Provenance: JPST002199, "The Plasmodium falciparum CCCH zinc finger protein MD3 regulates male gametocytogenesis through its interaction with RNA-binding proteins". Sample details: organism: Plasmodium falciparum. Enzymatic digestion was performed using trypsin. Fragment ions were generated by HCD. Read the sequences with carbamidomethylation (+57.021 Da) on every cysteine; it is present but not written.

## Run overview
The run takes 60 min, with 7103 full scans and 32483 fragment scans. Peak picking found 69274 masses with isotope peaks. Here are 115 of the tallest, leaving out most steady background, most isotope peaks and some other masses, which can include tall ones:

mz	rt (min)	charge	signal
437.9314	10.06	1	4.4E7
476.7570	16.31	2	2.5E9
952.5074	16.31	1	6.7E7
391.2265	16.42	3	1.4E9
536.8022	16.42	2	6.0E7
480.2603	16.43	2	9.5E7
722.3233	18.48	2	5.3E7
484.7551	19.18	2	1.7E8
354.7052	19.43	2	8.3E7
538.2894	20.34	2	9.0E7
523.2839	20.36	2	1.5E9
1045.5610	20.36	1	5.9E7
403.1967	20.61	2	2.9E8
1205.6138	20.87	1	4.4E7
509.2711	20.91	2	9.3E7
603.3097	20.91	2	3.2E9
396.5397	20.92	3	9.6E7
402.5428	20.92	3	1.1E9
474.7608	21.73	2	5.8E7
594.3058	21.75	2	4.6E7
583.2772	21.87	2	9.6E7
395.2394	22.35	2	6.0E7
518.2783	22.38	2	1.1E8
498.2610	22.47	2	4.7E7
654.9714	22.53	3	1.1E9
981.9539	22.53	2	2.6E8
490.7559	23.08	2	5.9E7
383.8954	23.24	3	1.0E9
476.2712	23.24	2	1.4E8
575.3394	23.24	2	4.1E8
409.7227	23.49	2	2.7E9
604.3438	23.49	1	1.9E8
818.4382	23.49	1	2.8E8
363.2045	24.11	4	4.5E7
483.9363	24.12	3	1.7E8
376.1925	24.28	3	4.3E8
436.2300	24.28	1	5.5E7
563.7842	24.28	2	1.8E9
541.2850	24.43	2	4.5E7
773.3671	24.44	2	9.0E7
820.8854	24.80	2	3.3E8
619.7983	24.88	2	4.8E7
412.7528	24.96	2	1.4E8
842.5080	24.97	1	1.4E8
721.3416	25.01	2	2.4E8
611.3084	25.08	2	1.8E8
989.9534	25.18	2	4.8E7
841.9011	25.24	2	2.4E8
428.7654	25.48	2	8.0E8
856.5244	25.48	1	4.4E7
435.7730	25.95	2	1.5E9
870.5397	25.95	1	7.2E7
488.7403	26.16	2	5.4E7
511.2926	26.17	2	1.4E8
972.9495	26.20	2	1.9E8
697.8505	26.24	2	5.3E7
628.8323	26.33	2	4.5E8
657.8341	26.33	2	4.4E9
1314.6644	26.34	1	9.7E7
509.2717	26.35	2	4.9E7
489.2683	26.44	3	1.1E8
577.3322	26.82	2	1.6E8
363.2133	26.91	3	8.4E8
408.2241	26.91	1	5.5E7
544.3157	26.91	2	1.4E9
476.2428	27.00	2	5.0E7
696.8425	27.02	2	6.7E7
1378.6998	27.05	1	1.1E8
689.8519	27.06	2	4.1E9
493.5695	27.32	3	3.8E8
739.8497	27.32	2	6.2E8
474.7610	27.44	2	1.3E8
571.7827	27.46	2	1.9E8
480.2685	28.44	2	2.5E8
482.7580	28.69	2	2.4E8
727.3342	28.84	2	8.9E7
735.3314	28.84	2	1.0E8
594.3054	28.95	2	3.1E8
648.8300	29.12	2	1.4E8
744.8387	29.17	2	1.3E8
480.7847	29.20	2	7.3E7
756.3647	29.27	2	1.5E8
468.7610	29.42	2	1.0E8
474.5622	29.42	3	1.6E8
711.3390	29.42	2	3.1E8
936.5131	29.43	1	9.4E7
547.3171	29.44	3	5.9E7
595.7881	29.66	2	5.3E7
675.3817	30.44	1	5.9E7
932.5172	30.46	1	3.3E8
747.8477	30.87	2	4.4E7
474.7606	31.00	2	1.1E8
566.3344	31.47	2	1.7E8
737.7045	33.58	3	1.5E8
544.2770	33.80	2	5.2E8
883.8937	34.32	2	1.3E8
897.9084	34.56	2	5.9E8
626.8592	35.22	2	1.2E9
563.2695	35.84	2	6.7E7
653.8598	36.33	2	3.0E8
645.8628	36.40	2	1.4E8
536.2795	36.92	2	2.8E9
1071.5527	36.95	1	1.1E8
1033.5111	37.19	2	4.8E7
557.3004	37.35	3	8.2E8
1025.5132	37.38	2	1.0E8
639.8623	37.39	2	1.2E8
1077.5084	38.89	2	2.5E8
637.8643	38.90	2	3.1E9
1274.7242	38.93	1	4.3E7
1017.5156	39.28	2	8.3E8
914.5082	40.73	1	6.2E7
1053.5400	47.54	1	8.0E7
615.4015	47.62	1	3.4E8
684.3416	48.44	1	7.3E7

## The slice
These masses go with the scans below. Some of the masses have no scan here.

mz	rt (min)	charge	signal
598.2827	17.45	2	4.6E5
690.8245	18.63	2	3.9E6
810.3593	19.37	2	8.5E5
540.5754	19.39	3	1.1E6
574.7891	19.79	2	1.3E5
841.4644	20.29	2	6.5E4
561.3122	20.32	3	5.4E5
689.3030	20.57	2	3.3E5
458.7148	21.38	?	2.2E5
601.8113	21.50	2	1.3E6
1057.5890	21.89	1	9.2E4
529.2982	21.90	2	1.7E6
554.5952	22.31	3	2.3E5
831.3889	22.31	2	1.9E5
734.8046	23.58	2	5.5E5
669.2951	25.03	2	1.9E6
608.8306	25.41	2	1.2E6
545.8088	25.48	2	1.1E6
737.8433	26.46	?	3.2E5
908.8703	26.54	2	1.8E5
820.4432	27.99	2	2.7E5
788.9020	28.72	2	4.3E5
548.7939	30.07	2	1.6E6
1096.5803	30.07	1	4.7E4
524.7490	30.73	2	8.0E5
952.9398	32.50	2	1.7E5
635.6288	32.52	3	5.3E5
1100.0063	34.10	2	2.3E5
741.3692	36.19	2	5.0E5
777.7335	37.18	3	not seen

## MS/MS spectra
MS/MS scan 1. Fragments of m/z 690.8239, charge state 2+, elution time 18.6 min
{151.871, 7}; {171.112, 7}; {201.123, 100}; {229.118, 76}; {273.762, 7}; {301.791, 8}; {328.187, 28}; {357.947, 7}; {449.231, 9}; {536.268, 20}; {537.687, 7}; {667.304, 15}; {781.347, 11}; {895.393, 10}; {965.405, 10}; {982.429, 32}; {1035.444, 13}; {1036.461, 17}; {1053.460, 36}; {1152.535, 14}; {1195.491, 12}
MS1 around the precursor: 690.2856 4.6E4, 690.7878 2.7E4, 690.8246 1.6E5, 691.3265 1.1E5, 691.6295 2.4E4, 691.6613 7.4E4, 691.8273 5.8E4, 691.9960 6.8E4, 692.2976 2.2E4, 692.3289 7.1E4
Marked peaks: 201.123 -> a2, 229.118 -> b2, 1053.460 -> y10, 982.429 -> y9, 328.187 -> b3, 536.268 -> y5, 667.304 -> y6, 1152.535 -> y11, 1035.444 -> y10-H2O, 781.347 -> y7, 895.393 -> y8, 965.405 -> y9-NH3, 449.231 -> y4, 171.112 -> int VA
Interpretation: DIVASNNMSNTSK 0.99

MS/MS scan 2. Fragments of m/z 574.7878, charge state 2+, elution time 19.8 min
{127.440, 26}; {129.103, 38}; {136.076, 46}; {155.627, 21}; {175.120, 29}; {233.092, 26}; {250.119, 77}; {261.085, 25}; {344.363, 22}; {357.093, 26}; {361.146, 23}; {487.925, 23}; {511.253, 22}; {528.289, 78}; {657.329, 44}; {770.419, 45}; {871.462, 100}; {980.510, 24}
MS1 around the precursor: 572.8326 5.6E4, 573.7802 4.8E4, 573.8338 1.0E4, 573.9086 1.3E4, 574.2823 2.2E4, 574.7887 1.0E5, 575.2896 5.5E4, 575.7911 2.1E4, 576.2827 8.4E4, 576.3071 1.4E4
Marked peaks: 871.462 -> y7, 528.289 -> y4, 250.119 -> a2, 136.076 -> Y immonium, 770.419 -> y6, 657.329 -> y5, 175.120 -> y1, 261.085 -> b2-NH3, 361.146 -> b3-H2O, 511.253 -> y4-NH3
Interpretation: NYTIEPQQR 0.99

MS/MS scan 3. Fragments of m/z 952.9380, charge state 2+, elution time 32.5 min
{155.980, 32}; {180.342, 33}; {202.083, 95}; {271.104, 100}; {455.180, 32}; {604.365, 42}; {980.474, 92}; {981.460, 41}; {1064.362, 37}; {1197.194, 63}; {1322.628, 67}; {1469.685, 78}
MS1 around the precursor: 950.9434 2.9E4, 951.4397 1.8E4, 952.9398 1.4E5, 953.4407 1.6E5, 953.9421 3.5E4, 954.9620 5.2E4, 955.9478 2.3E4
Marked peaks: 271.104 -> b3-H2O, 202.083 -> b2, 980.474 -> y8, 1469.685 -> y12, 1322.628 -> y11, 604.365 -> y5
Interpretation: NSSFFDNISCETLDKK 0.90

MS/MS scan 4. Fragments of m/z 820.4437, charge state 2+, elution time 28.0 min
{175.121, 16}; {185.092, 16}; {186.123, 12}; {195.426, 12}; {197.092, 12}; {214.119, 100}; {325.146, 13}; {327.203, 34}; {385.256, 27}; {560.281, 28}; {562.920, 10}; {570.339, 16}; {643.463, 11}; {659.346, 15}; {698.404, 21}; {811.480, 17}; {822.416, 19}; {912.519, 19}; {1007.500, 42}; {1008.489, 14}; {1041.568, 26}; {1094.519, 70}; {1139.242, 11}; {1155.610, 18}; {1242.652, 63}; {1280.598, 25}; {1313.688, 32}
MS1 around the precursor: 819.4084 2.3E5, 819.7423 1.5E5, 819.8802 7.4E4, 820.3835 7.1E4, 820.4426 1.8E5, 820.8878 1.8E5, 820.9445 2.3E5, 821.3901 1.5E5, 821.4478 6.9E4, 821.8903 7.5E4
Marked peaks: 214.119 -> b2, 1242.652 -> y11, 327.203 -> b3, 1313.688 -> y12, 385.256 -> y3, 1041.568 -> y9, 698.404 -> y6, 912.519 -> y8, 1155.610 -> y10, 811.480 -> y7, 570.339 -> y5, 175.121 -> y1, 186.123 -> a2, 197.092 -> b2-NH3
Interpretation: VNLASNETIQNAPIR 0.99

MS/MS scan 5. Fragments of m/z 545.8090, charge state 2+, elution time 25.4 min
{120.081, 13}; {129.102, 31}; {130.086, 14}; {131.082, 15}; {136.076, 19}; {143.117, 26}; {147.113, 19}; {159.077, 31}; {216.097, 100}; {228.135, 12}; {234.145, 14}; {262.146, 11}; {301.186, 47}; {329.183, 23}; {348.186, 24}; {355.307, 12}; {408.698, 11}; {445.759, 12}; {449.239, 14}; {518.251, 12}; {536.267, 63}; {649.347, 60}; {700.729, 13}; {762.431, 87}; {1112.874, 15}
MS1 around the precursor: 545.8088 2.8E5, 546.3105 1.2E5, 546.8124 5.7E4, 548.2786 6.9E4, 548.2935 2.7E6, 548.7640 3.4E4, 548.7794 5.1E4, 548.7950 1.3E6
Marked peaks: 216.097 -> b3, 762.431 -> y7, 536.267 -> y5, 649.347 -> y6, 301.186 -> a4, 129.102 -> y1-H2O, 159.077 -> b2, 348.186 -> y3, 329.183 -> b4, 147.113 -> y1, 131.082 -> a2, 449.239 -> y4, 234.145 -> y2, 130.086 -> y1-NH3, 228.135 -> int GGI, 518.251 -> y5-H2O
Interpretation: TGGILLSTNSK 0.99

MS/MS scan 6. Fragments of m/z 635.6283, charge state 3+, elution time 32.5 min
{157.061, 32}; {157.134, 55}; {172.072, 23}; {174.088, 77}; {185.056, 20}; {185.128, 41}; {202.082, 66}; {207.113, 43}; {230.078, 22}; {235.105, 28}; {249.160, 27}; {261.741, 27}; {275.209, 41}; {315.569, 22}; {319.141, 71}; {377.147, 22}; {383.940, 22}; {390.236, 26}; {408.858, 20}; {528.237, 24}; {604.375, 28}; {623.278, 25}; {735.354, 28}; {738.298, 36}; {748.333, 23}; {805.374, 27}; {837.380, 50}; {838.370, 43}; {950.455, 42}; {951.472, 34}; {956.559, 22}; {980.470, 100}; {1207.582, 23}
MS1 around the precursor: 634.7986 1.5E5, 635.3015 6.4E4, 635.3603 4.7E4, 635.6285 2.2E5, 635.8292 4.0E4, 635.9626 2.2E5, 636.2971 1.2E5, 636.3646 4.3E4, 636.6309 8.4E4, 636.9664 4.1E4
The same neutral mass as scan 3, at another charge and at about the same time. Shared peaks include scan 3's b2, y5 and y8.
Marked peaks: 980.470 -> y8, 174.088 -> a2, 202.082 -> b2, 275.209 -> y2, 604.375 -> y5, 735.354 -> y12 2+, 390.236 -> y3, 1207.582 -> y10, 377.147 -> int FDN, 185.056 -> b2-NH3
Interpretation: NSSFFDNISCETLDKK 0.90

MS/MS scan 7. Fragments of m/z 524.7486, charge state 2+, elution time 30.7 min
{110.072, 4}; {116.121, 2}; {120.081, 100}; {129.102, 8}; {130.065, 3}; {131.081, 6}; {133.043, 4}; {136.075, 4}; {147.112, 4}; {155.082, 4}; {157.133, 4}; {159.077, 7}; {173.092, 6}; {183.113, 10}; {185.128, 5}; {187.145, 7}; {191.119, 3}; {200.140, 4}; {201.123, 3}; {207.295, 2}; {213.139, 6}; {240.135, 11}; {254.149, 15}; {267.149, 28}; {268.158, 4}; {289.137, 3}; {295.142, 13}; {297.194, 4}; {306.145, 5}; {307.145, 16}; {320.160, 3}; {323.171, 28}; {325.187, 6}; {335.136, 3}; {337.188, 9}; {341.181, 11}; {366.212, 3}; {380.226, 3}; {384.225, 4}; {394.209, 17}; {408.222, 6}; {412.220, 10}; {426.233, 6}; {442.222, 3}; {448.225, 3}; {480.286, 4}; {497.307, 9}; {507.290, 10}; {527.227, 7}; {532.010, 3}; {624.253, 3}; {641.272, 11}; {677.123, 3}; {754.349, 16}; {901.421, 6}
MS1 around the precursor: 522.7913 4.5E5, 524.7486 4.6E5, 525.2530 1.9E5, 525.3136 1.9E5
Marked peaks: 120.081 -> F immonium, 267.149 -> a2, 307.145 -> y2, 754.349 -> y6, 295.142 -> b2, 641.272 -> y5, 129.102 -> y1-H2O, 527.227 -> y4, 408.222 -> b3, 901.421 -> y7, 147.112 -> y1, 136.075 -> Y immonium, 133.043 -> C(cam) immonium, 624.253 -> y5-NH3, 335.136 -> int NGY, 380.226 -> a3
Interpretation: FFLNGYCK 0.99

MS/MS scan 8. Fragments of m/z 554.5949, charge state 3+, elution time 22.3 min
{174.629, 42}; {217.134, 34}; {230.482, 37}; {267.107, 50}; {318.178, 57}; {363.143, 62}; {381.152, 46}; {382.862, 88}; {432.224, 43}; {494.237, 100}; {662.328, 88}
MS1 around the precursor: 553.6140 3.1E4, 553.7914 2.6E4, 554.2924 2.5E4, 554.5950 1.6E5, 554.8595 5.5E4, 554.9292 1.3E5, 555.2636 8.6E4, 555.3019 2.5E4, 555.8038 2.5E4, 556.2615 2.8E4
Marked peaks: 494.237 -> b4, 363.143 -> b3-H2O, 318.178 -> y3, 267.107 -> b2, 381.152 -> b3, 432.224 -> y4
Interpretation: HENLYTNNMINGNK 0.90

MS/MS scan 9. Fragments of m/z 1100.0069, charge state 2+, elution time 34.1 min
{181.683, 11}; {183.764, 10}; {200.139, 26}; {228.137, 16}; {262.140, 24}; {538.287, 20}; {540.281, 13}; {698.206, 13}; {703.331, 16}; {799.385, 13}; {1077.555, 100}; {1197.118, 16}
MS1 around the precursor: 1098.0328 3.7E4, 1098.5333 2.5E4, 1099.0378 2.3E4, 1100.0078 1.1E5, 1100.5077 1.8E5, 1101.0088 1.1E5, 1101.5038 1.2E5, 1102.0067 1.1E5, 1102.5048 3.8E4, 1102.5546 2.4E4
Marked peaks: 1077.555 -> y9, 200.139 -> a2, 262.140 -> y2, 538.287 -> y4, 228.137 -> b2, 540.281 -> int PTNNL
Interpretation: NLDDNCYNLPTNNLYIDK 0.60

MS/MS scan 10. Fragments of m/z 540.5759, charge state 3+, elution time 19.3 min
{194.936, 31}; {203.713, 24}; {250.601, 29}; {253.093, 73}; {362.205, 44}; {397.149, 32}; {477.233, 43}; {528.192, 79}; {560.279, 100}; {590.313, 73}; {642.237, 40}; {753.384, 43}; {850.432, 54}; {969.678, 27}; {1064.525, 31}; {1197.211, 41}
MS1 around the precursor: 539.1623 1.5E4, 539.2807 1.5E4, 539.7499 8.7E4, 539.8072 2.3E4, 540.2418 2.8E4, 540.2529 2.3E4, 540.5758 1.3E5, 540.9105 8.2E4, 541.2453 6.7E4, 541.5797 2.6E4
Marked peaks: 528.192 -> b5, 253.093 -> b2, 590.313 -> y5, 850.432 -> y7, 362.205 -> y3, 753.384 -> y6, 477.233 -> y4, 642.237 -> b6, 397.149 -> b4
Interpretation: DHSGMNQPYIDSQK 0.99

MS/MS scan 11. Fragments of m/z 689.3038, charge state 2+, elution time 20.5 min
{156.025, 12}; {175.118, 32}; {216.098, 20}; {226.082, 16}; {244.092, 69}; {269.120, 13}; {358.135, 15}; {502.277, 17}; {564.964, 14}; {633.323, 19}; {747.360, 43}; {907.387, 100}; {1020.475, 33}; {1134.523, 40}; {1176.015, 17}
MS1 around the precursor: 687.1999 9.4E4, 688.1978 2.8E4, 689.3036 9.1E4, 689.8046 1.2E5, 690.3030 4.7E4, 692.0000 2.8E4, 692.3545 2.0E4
Marked peaks: 907.387 -> y7, 244.092 -> b2, 747.360 -> y6, 1134.523 -> y9, 1020.475 -> y8, 175.118 -> y1, 216.098 -> a2, 633.323 -> y5, 502.277 -> y4, 226.082 -> b2-H2O, 358.135 -> b3
Interpretation: NENLCNMNNVR 0.99

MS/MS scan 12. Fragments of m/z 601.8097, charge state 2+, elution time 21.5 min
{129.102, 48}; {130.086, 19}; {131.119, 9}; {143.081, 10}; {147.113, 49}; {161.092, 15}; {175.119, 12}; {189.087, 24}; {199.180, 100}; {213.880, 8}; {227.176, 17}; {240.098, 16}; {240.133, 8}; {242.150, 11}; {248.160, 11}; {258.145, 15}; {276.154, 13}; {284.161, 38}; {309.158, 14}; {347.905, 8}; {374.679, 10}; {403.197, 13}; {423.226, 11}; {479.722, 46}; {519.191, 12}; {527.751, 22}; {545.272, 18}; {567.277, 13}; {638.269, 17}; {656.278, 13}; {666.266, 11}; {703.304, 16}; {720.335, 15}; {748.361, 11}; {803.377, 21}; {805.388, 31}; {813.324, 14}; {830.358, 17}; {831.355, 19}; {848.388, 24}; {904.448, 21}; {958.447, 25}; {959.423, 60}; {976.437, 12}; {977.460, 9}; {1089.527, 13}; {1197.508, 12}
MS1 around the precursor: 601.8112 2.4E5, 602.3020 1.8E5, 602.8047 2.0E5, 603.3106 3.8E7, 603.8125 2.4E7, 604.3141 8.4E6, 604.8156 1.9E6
Marked peaks: 199.180 -> a2, 959.423 -> y8-NH3, 147.113 -> y1, 129.102 -> y1-H2O, 479.722 -> y8-H2O 2+, 958.447 -> y8-H2O, 848.388 -> y7, 130.086 -> y1-NH3, 831.355 -> y7-NH3, 545.272 -> y9 2+, 227.176 -> b2, 703.304 -> y6-NH3, 258.145 -> y2-H2O, 720.335 -> y6, 567.277 -> y5, 1089.527 -> y9, 276.154 -> y2, 976.437 -> y8, 242.150 -> int LQ, 423.226 -> y3
Interpretation: LLQQH(+15.99)GSFEK 0.90

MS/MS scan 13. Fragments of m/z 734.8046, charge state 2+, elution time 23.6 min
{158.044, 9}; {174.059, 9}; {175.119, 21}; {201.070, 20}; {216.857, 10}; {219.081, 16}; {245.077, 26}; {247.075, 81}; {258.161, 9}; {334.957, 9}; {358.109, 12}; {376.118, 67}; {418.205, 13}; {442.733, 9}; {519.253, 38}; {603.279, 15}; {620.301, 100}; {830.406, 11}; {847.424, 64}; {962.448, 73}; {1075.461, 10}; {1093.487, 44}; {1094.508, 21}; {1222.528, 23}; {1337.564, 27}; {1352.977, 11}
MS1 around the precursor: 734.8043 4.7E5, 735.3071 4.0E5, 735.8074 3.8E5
Marked peaks: 620.301 -> y5, 247.075 -> b2, 962.448 -> y8, 376.118 -> b3, 847.424 -> y7, 1093.487 -> y9, 519.253 -> y4, 1337.564 -> y11, 245.077 -> int DE, 1222.528 -> y10, 175.119 -> y1, 219.081 -> a2, 603.279 -> y5-NH3, 418.205 -> y3, 358.109 -> b3-H2O, 830.406 -> y7-NH3
Interpretation: MDEMDNLTTNER 0.99

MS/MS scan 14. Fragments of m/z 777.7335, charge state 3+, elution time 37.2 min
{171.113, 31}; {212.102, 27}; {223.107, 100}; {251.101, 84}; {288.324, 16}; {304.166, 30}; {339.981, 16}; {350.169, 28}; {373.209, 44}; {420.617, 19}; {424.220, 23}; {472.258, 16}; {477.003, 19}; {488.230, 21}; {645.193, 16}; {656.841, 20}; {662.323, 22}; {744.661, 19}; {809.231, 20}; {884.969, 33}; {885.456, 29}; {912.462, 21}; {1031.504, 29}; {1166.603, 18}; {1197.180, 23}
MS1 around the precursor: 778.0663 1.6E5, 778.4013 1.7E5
Marked peaks: 223.107 -> a2, 251.101 -> b2, 373.209 -> y3, 884.969 -> y16 2+, 350.169 -> b3, 212.102 -> int NP, 912.462 -> y8, 488.230 -> y4
Interpretation: SYVVNPNIFGEAKPVDIDPEK 0.90

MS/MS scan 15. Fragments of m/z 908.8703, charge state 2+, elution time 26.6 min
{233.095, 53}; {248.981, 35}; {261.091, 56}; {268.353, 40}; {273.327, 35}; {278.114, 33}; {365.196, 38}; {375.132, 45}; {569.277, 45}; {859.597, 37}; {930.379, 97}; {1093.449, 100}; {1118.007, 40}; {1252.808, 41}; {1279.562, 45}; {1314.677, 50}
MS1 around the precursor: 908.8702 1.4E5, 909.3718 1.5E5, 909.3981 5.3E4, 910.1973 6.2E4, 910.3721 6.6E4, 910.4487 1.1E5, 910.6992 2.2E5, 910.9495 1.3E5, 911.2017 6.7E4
Marked peaks: 1093.449 -> y8, 930.379 -> y7, 261.091 -> b2, 233.095 -> a2, 375.132 -> b3, 1279.562 -> y10, 569.277 -> y4, 278.114 -> int NY
Interpretation: MENYSVYSCNYQMK 0.90

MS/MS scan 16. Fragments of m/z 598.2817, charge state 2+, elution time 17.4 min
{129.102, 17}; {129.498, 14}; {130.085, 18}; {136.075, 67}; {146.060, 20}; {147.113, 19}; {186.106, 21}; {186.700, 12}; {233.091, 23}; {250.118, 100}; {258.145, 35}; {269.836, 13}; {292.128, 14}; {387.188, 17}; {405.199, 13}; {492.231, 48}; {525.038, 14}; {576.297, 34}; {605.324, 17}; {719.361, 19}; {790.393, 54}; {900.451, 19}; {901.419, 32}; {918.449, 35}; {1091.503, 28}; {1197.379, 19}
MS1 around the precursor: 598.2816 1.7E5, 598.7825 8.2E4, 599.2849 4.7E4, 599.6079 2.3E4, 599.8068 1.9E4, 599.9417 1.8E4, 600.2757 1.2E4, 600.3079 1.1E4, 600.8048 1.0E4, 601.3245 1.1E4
Marked peaks: 250.118 -> a2, 136.075 -> Y immonium, 790.393 -> y7, 492.231 -> y4, 258.145 -> y2-H2O, 918.449 -> y8, 901.419 -> y8-NH3, 147.113 -> y1, 900.451 -> y8-H2O, 719.361 -> y6, 130.085 -> y1-NH3, 605.324 -> y5, 387.188 -> y3-H2O, 129.102 -> y1-H2O, 292.128 -> int YQ, 405.199 -> y3
Interpretation: NYQANISEEK 0.99

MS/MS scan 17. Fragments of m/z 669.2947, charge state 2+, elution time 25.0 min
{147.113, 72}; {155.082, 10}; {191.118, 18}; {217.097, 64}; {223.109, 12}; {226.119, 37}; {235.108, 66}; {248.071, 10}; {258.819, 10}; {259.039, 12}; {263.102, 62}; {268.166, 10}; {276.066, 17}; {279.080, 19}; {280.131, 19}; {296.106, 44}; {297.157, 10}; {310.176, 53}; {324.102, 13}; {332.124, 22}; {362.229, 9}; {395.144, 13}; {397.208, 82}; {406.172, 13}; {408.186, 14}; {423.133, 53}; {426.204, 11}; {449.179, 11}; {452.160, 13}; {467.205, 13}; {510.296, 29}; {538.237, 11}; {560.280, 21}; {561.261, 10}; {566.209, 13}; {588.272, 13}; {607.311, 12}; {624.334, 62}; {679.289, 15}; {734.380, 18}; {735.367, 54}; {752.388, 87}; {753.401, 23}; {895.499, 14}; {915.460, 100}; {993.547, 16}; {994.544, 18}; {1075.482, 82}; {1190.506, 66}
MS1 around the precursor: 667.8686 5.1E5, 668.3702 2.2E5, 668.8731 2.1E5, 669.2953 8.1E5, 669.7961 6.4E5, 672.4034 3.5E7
Marked peaks: 915.460 -> y7, 752.388 -> y6, 1075.482 -> y8, 397.208 -> y3, 147.113 -> y1, 235.108 -> a2, 1190.506 -> y9, 263.102 -> b2, 624.334 -> y5, 735.367 -> y6-NH3, 310.176 -> y2, 423.133 -> b3, 296.106 -> int CY-CO, 510.296 -> y4, 734.380 -> y6-H2O, 276.066 -> int DC, 452.160 -> int CYQ, 395.144 -> a3, 406.172 -> int YQN, 324.102 -> int CY, 607.311 -> y5-NH3, 538.237 -> y8 2+, 248.071 -> int DC-CO
Interpretation: FDCYQNLSYK 0.99

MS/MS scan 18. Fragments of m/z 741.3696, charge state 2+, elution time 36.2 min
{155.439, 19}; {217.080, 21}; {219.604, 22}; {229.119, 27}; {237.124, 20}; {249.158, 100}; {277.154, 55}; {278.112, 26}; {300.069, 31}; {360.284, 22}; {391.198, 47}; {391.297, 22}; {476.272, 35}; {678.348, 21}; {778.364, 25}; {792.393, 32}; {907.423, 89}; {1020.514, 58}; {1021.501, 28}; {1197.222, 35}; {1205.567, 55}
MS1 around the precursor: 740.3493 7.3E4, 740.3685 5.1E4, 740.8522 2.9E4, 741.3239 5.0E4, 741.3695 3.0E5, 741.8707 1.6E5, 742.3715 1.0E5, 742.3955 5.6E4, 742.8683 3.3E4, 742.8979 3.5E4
Marked peaks: 249.158 -> a2, 907.423 -> y8, 1020.514 -> y9, 1205.567 -> y11, 277.154 -> b2, 391.198 -> b3, 476.272 -> y4, 792.393 -> y7, 229.119 -> int LD, 278.112 -> int YN, 217.080 -> int SE, 678.348 -> y6
Interpretation: LYNALDNMASELK 0.99

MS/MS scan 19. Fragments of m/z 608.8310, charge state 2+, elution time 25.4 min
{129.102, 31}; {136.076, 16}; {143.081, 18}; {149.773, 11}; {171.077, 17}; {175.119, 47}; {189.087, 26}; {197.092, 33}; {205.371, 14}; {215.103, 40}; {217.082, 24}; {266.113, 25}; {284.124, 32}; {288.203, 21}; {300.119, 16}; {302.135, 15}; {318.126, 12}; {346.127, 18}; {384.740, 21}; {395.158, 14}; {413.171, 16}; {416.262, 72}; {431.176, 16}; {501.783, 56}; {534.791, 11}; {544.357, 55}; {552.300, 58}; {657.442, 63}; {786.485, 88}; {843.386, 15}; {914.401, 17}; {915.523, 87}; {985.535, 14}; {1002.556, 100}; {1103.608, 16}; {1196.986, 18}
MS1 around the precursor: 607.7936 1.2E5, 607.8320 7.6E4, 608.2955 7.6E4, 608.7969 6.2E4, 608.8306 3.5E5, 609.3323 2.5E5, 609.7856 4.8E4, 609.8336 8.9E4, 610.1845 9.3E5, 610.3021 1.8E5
Marked peaks: 1002.556 -> y8, 786.485 -> y6, 915.523 -> y7, 416.262 -> y3, 657.442 -> y5, 501.783 -> y8 2+, 544.357 -> y4, 175.119 -> y1, 215.103 -> b2, 197.092 -> b2-H2O, 284.124 -> b3-H2O, 189.087 -> int TS, 217.082 -> int SE, 384.740 -> y6-H2O 2+, 288.203 -> y2, 346.127 -> int SEE, 171.077 -> int TS-H2O, 413.171 -> b4-H2O, 1103.608 -> y9, 431.176 -> b4, 302.135 -> b3, 985.535 -> y8-NH3
Interpretation: (+42.01)-ATSEELKQLR 0.99

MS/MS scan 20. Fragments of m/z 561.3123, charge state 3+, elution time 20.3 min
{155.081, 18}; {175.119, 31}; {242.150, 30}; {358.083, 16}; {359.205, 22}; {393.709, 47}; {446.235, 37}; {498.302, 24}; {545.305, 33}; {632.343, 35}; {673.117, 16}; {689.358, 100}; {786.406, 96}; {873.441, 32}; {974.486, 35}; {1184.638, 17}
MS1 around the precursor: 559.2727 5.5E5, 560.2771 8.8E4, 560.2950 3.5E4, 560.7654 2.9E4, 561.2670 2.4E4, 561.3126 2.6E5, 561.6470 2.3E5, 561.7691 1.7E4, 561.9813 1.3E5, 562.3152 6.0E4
Marked peaks: 689.358 -> y7, 786.406 -> y8, 393.709 -> y8 2+, 446.235 -> y4, 974.486 -> y10, 545.305 -> y5, 873.441 -> y9, 175.119 -> y1, 242.150 -> b2, 498.302 -> b4, 359.205 -> y3, 155.081 -> int PG, 1184.638 -> y12
Interpretation: LQKQPLTSPGSVSPSR 0.99

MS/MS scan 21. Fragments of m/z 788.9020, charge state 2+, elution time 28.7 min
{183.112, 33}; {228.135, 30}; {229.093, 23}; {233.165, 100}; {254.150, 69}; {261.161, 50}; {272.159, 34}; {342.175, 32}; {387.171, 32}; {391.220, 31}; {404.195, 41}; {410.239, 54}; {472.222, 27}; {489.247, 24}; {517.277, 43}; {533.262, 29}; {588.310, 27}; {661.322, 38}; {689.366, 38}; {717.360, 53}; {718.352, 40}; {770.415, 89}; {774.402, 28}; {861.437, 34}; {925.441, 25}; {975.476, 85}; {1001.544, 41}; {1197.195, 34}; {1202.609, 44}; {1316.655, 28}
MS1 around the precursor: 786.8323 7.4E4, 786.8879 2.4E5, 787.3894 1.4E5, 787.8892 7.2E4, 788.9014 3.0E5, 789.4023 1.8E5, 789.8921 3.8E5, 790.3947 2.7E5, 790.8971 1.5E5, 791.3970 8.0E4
Marked peaks: 233.165 -> a2, 975.476 -> y8, 261.161 -> b2, 1202.609 -> y10, 661.322 -> y5, 861.437 -> y7, 533.262 -> y4, 774.402 -> y6, 1316.655 -> y11, 472.222 -> b4-NH3, 489.247 -> b4
Interpretation: FLNNINSLQEQEK 0.99

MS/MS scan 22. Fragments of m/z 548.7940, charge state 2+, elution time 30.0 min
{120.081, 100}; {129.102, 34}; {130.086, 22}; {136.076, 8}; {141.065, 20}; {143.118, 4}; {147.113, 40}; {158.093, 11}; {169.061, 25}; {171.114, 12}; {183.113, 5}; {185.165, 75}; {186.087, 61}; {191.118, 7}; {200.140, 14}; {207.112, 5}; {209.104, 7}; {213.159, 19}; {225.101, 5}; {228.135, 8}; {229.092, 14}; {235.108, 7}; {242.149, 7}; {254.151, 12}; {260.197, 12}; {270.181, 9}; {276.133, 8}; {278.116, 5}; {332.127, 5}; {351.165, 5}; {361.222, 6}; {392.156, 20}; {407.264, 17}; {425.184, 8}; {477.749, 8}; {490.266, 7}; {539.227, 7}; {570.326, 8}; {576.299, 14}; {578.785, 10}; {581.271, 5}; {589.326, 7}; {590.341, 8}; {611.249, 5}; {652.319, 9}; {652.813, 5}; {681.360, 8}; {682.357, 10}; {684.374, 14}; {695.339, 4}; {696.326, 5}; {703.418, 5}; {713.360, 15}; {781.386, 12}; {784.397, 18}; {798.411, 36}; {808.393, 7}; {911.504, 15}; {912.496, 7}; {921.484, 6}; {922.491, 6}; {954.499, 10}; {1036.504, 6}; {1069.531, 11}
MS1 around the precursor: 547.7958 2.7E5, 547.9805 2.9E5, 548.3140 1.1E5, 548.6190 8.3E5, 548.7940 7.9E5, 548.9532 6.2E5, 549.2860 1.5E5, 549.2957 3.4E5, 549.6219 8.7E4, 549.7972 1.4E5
Marked peaks: 120.081 -> F immonium, 186.087 -> b2, 147.113 -> y1, 798.411 -> y6, 129.102 -> y1-H2O, 169.061 -> b2-NH3, 130.086 -> y1-NH3, 392.156 -> int NNY, 407.264 -> y3, 911.504 -> y7, 200.140 -> int NI-CO, 229.092 -> int NN, 684.374 -> y5, 781.386 -> y6-NH3, 260.197 -> y2, 158.093 -> a2, 570.326 -> y4, 228.135 -> int NI, 425.184 -> int NYF, 136.076 -> Y immonium, 539.227 -> int NNYF, 278.116 -> int NY
Interpretation: ANINNYFIK 0.99

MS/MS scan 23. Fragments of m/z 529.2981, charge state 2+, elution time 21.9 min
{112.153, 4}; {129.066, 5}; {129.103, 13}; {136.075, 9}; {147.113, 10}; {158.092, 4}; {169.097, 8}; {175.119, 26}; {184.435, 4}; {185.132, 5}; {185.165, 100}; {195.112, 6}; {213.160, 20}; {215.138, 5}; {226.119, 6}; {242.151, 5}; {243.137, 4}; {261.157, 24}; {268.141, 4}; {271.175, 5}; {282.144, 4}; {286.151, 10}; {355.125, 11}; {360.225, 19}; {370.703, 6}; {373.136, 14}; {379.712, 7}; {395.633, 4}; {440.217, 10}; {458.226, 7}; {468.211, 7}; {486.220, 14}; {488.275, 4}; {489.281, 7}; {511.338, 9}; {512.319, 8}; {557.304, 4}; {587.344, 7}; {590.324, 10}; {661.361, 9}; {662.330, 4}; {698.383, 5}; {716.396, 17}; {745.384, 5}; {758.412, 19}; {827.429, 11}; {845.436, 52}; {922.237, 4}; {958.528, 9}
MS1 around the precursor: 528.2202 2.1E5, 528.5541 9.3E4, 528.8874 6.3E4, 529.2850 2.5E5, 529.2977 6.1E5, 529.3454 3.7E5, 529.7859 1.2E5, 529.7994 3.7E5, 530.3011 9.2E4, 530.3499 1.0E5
Marked peaks: 185.165 -> a2, 845.436 -> y7, 261.157 -> y2, 213.160 -> b2, 360.225 -> y3, 716.396 -> y6, 486.220 -> int IEEN, 373.136 -> int EEN, 129.103 -> y1-H2O, 355.125 -> int EEN-H2O, 827.429 -> y7-H2O, 147.113 -> y1, 958.528 -> y8, 587.344 -> y5, 698.383 -> b6, 215.138 -> int IE-CO, 243.137 -> int IE
Interpretation: VIEENIVNK 0.99

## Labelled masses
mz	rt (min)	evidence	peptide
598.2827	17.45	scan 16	NYQANISEEK
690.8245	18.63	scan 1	DIVASNNMSNTSK
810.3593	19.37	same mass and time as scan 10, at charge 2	DHSGMNQPYIDSQK
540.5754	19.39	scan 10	DHSGMNQPYIDSQK
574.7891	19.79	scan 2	NYTIEPQQR
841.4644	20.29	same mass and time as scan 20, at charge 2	LQKQPLTSPGSVSPSR
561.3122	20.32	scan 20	LQKQPLTSPGSVSPSR
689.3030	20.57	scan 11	NENLCNMNNVR
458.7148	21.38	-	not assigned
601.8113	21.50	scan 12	LLQQH(+15.99)GSFEK
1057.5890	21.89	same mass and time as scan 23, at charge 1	VIEENIVNK
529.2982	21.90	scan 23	VIEENIVNK
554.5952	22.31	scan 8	HENLYTNNMINGNK
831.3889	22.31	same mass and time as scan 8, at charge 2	HENLYTNNMINGNK
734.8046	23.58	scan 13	MDEMDNLTTNER
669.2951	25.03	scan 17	FDCYQNLSYK
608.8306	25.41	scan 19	(+42.01)-ATSEELKQLR
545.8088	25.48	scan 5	TGGILLSTNSK
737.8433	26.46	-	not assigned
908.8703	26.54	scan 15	MENYSVYSCNYQMK
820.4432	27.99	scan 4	VNLASNETIQNAPIR
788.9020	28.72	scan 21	FLNNINSLQEQEK
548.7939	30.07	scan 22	ANINNYFIK
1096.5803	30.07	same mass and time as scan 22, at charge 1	ANINNYFIK
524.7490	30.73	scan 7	FFLNGYCK
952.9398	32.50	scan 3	NSSFFDNISCETLDKK
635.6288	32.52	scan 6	NSSFFDNISCETLDKK
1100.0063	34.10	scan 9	NLDDNCYNLPTNNLYIDK (uncertain)
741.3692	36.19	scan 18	LYNALDNMASELK
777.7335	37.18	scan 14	SYVVNPNIFGEAKPVDIDPEK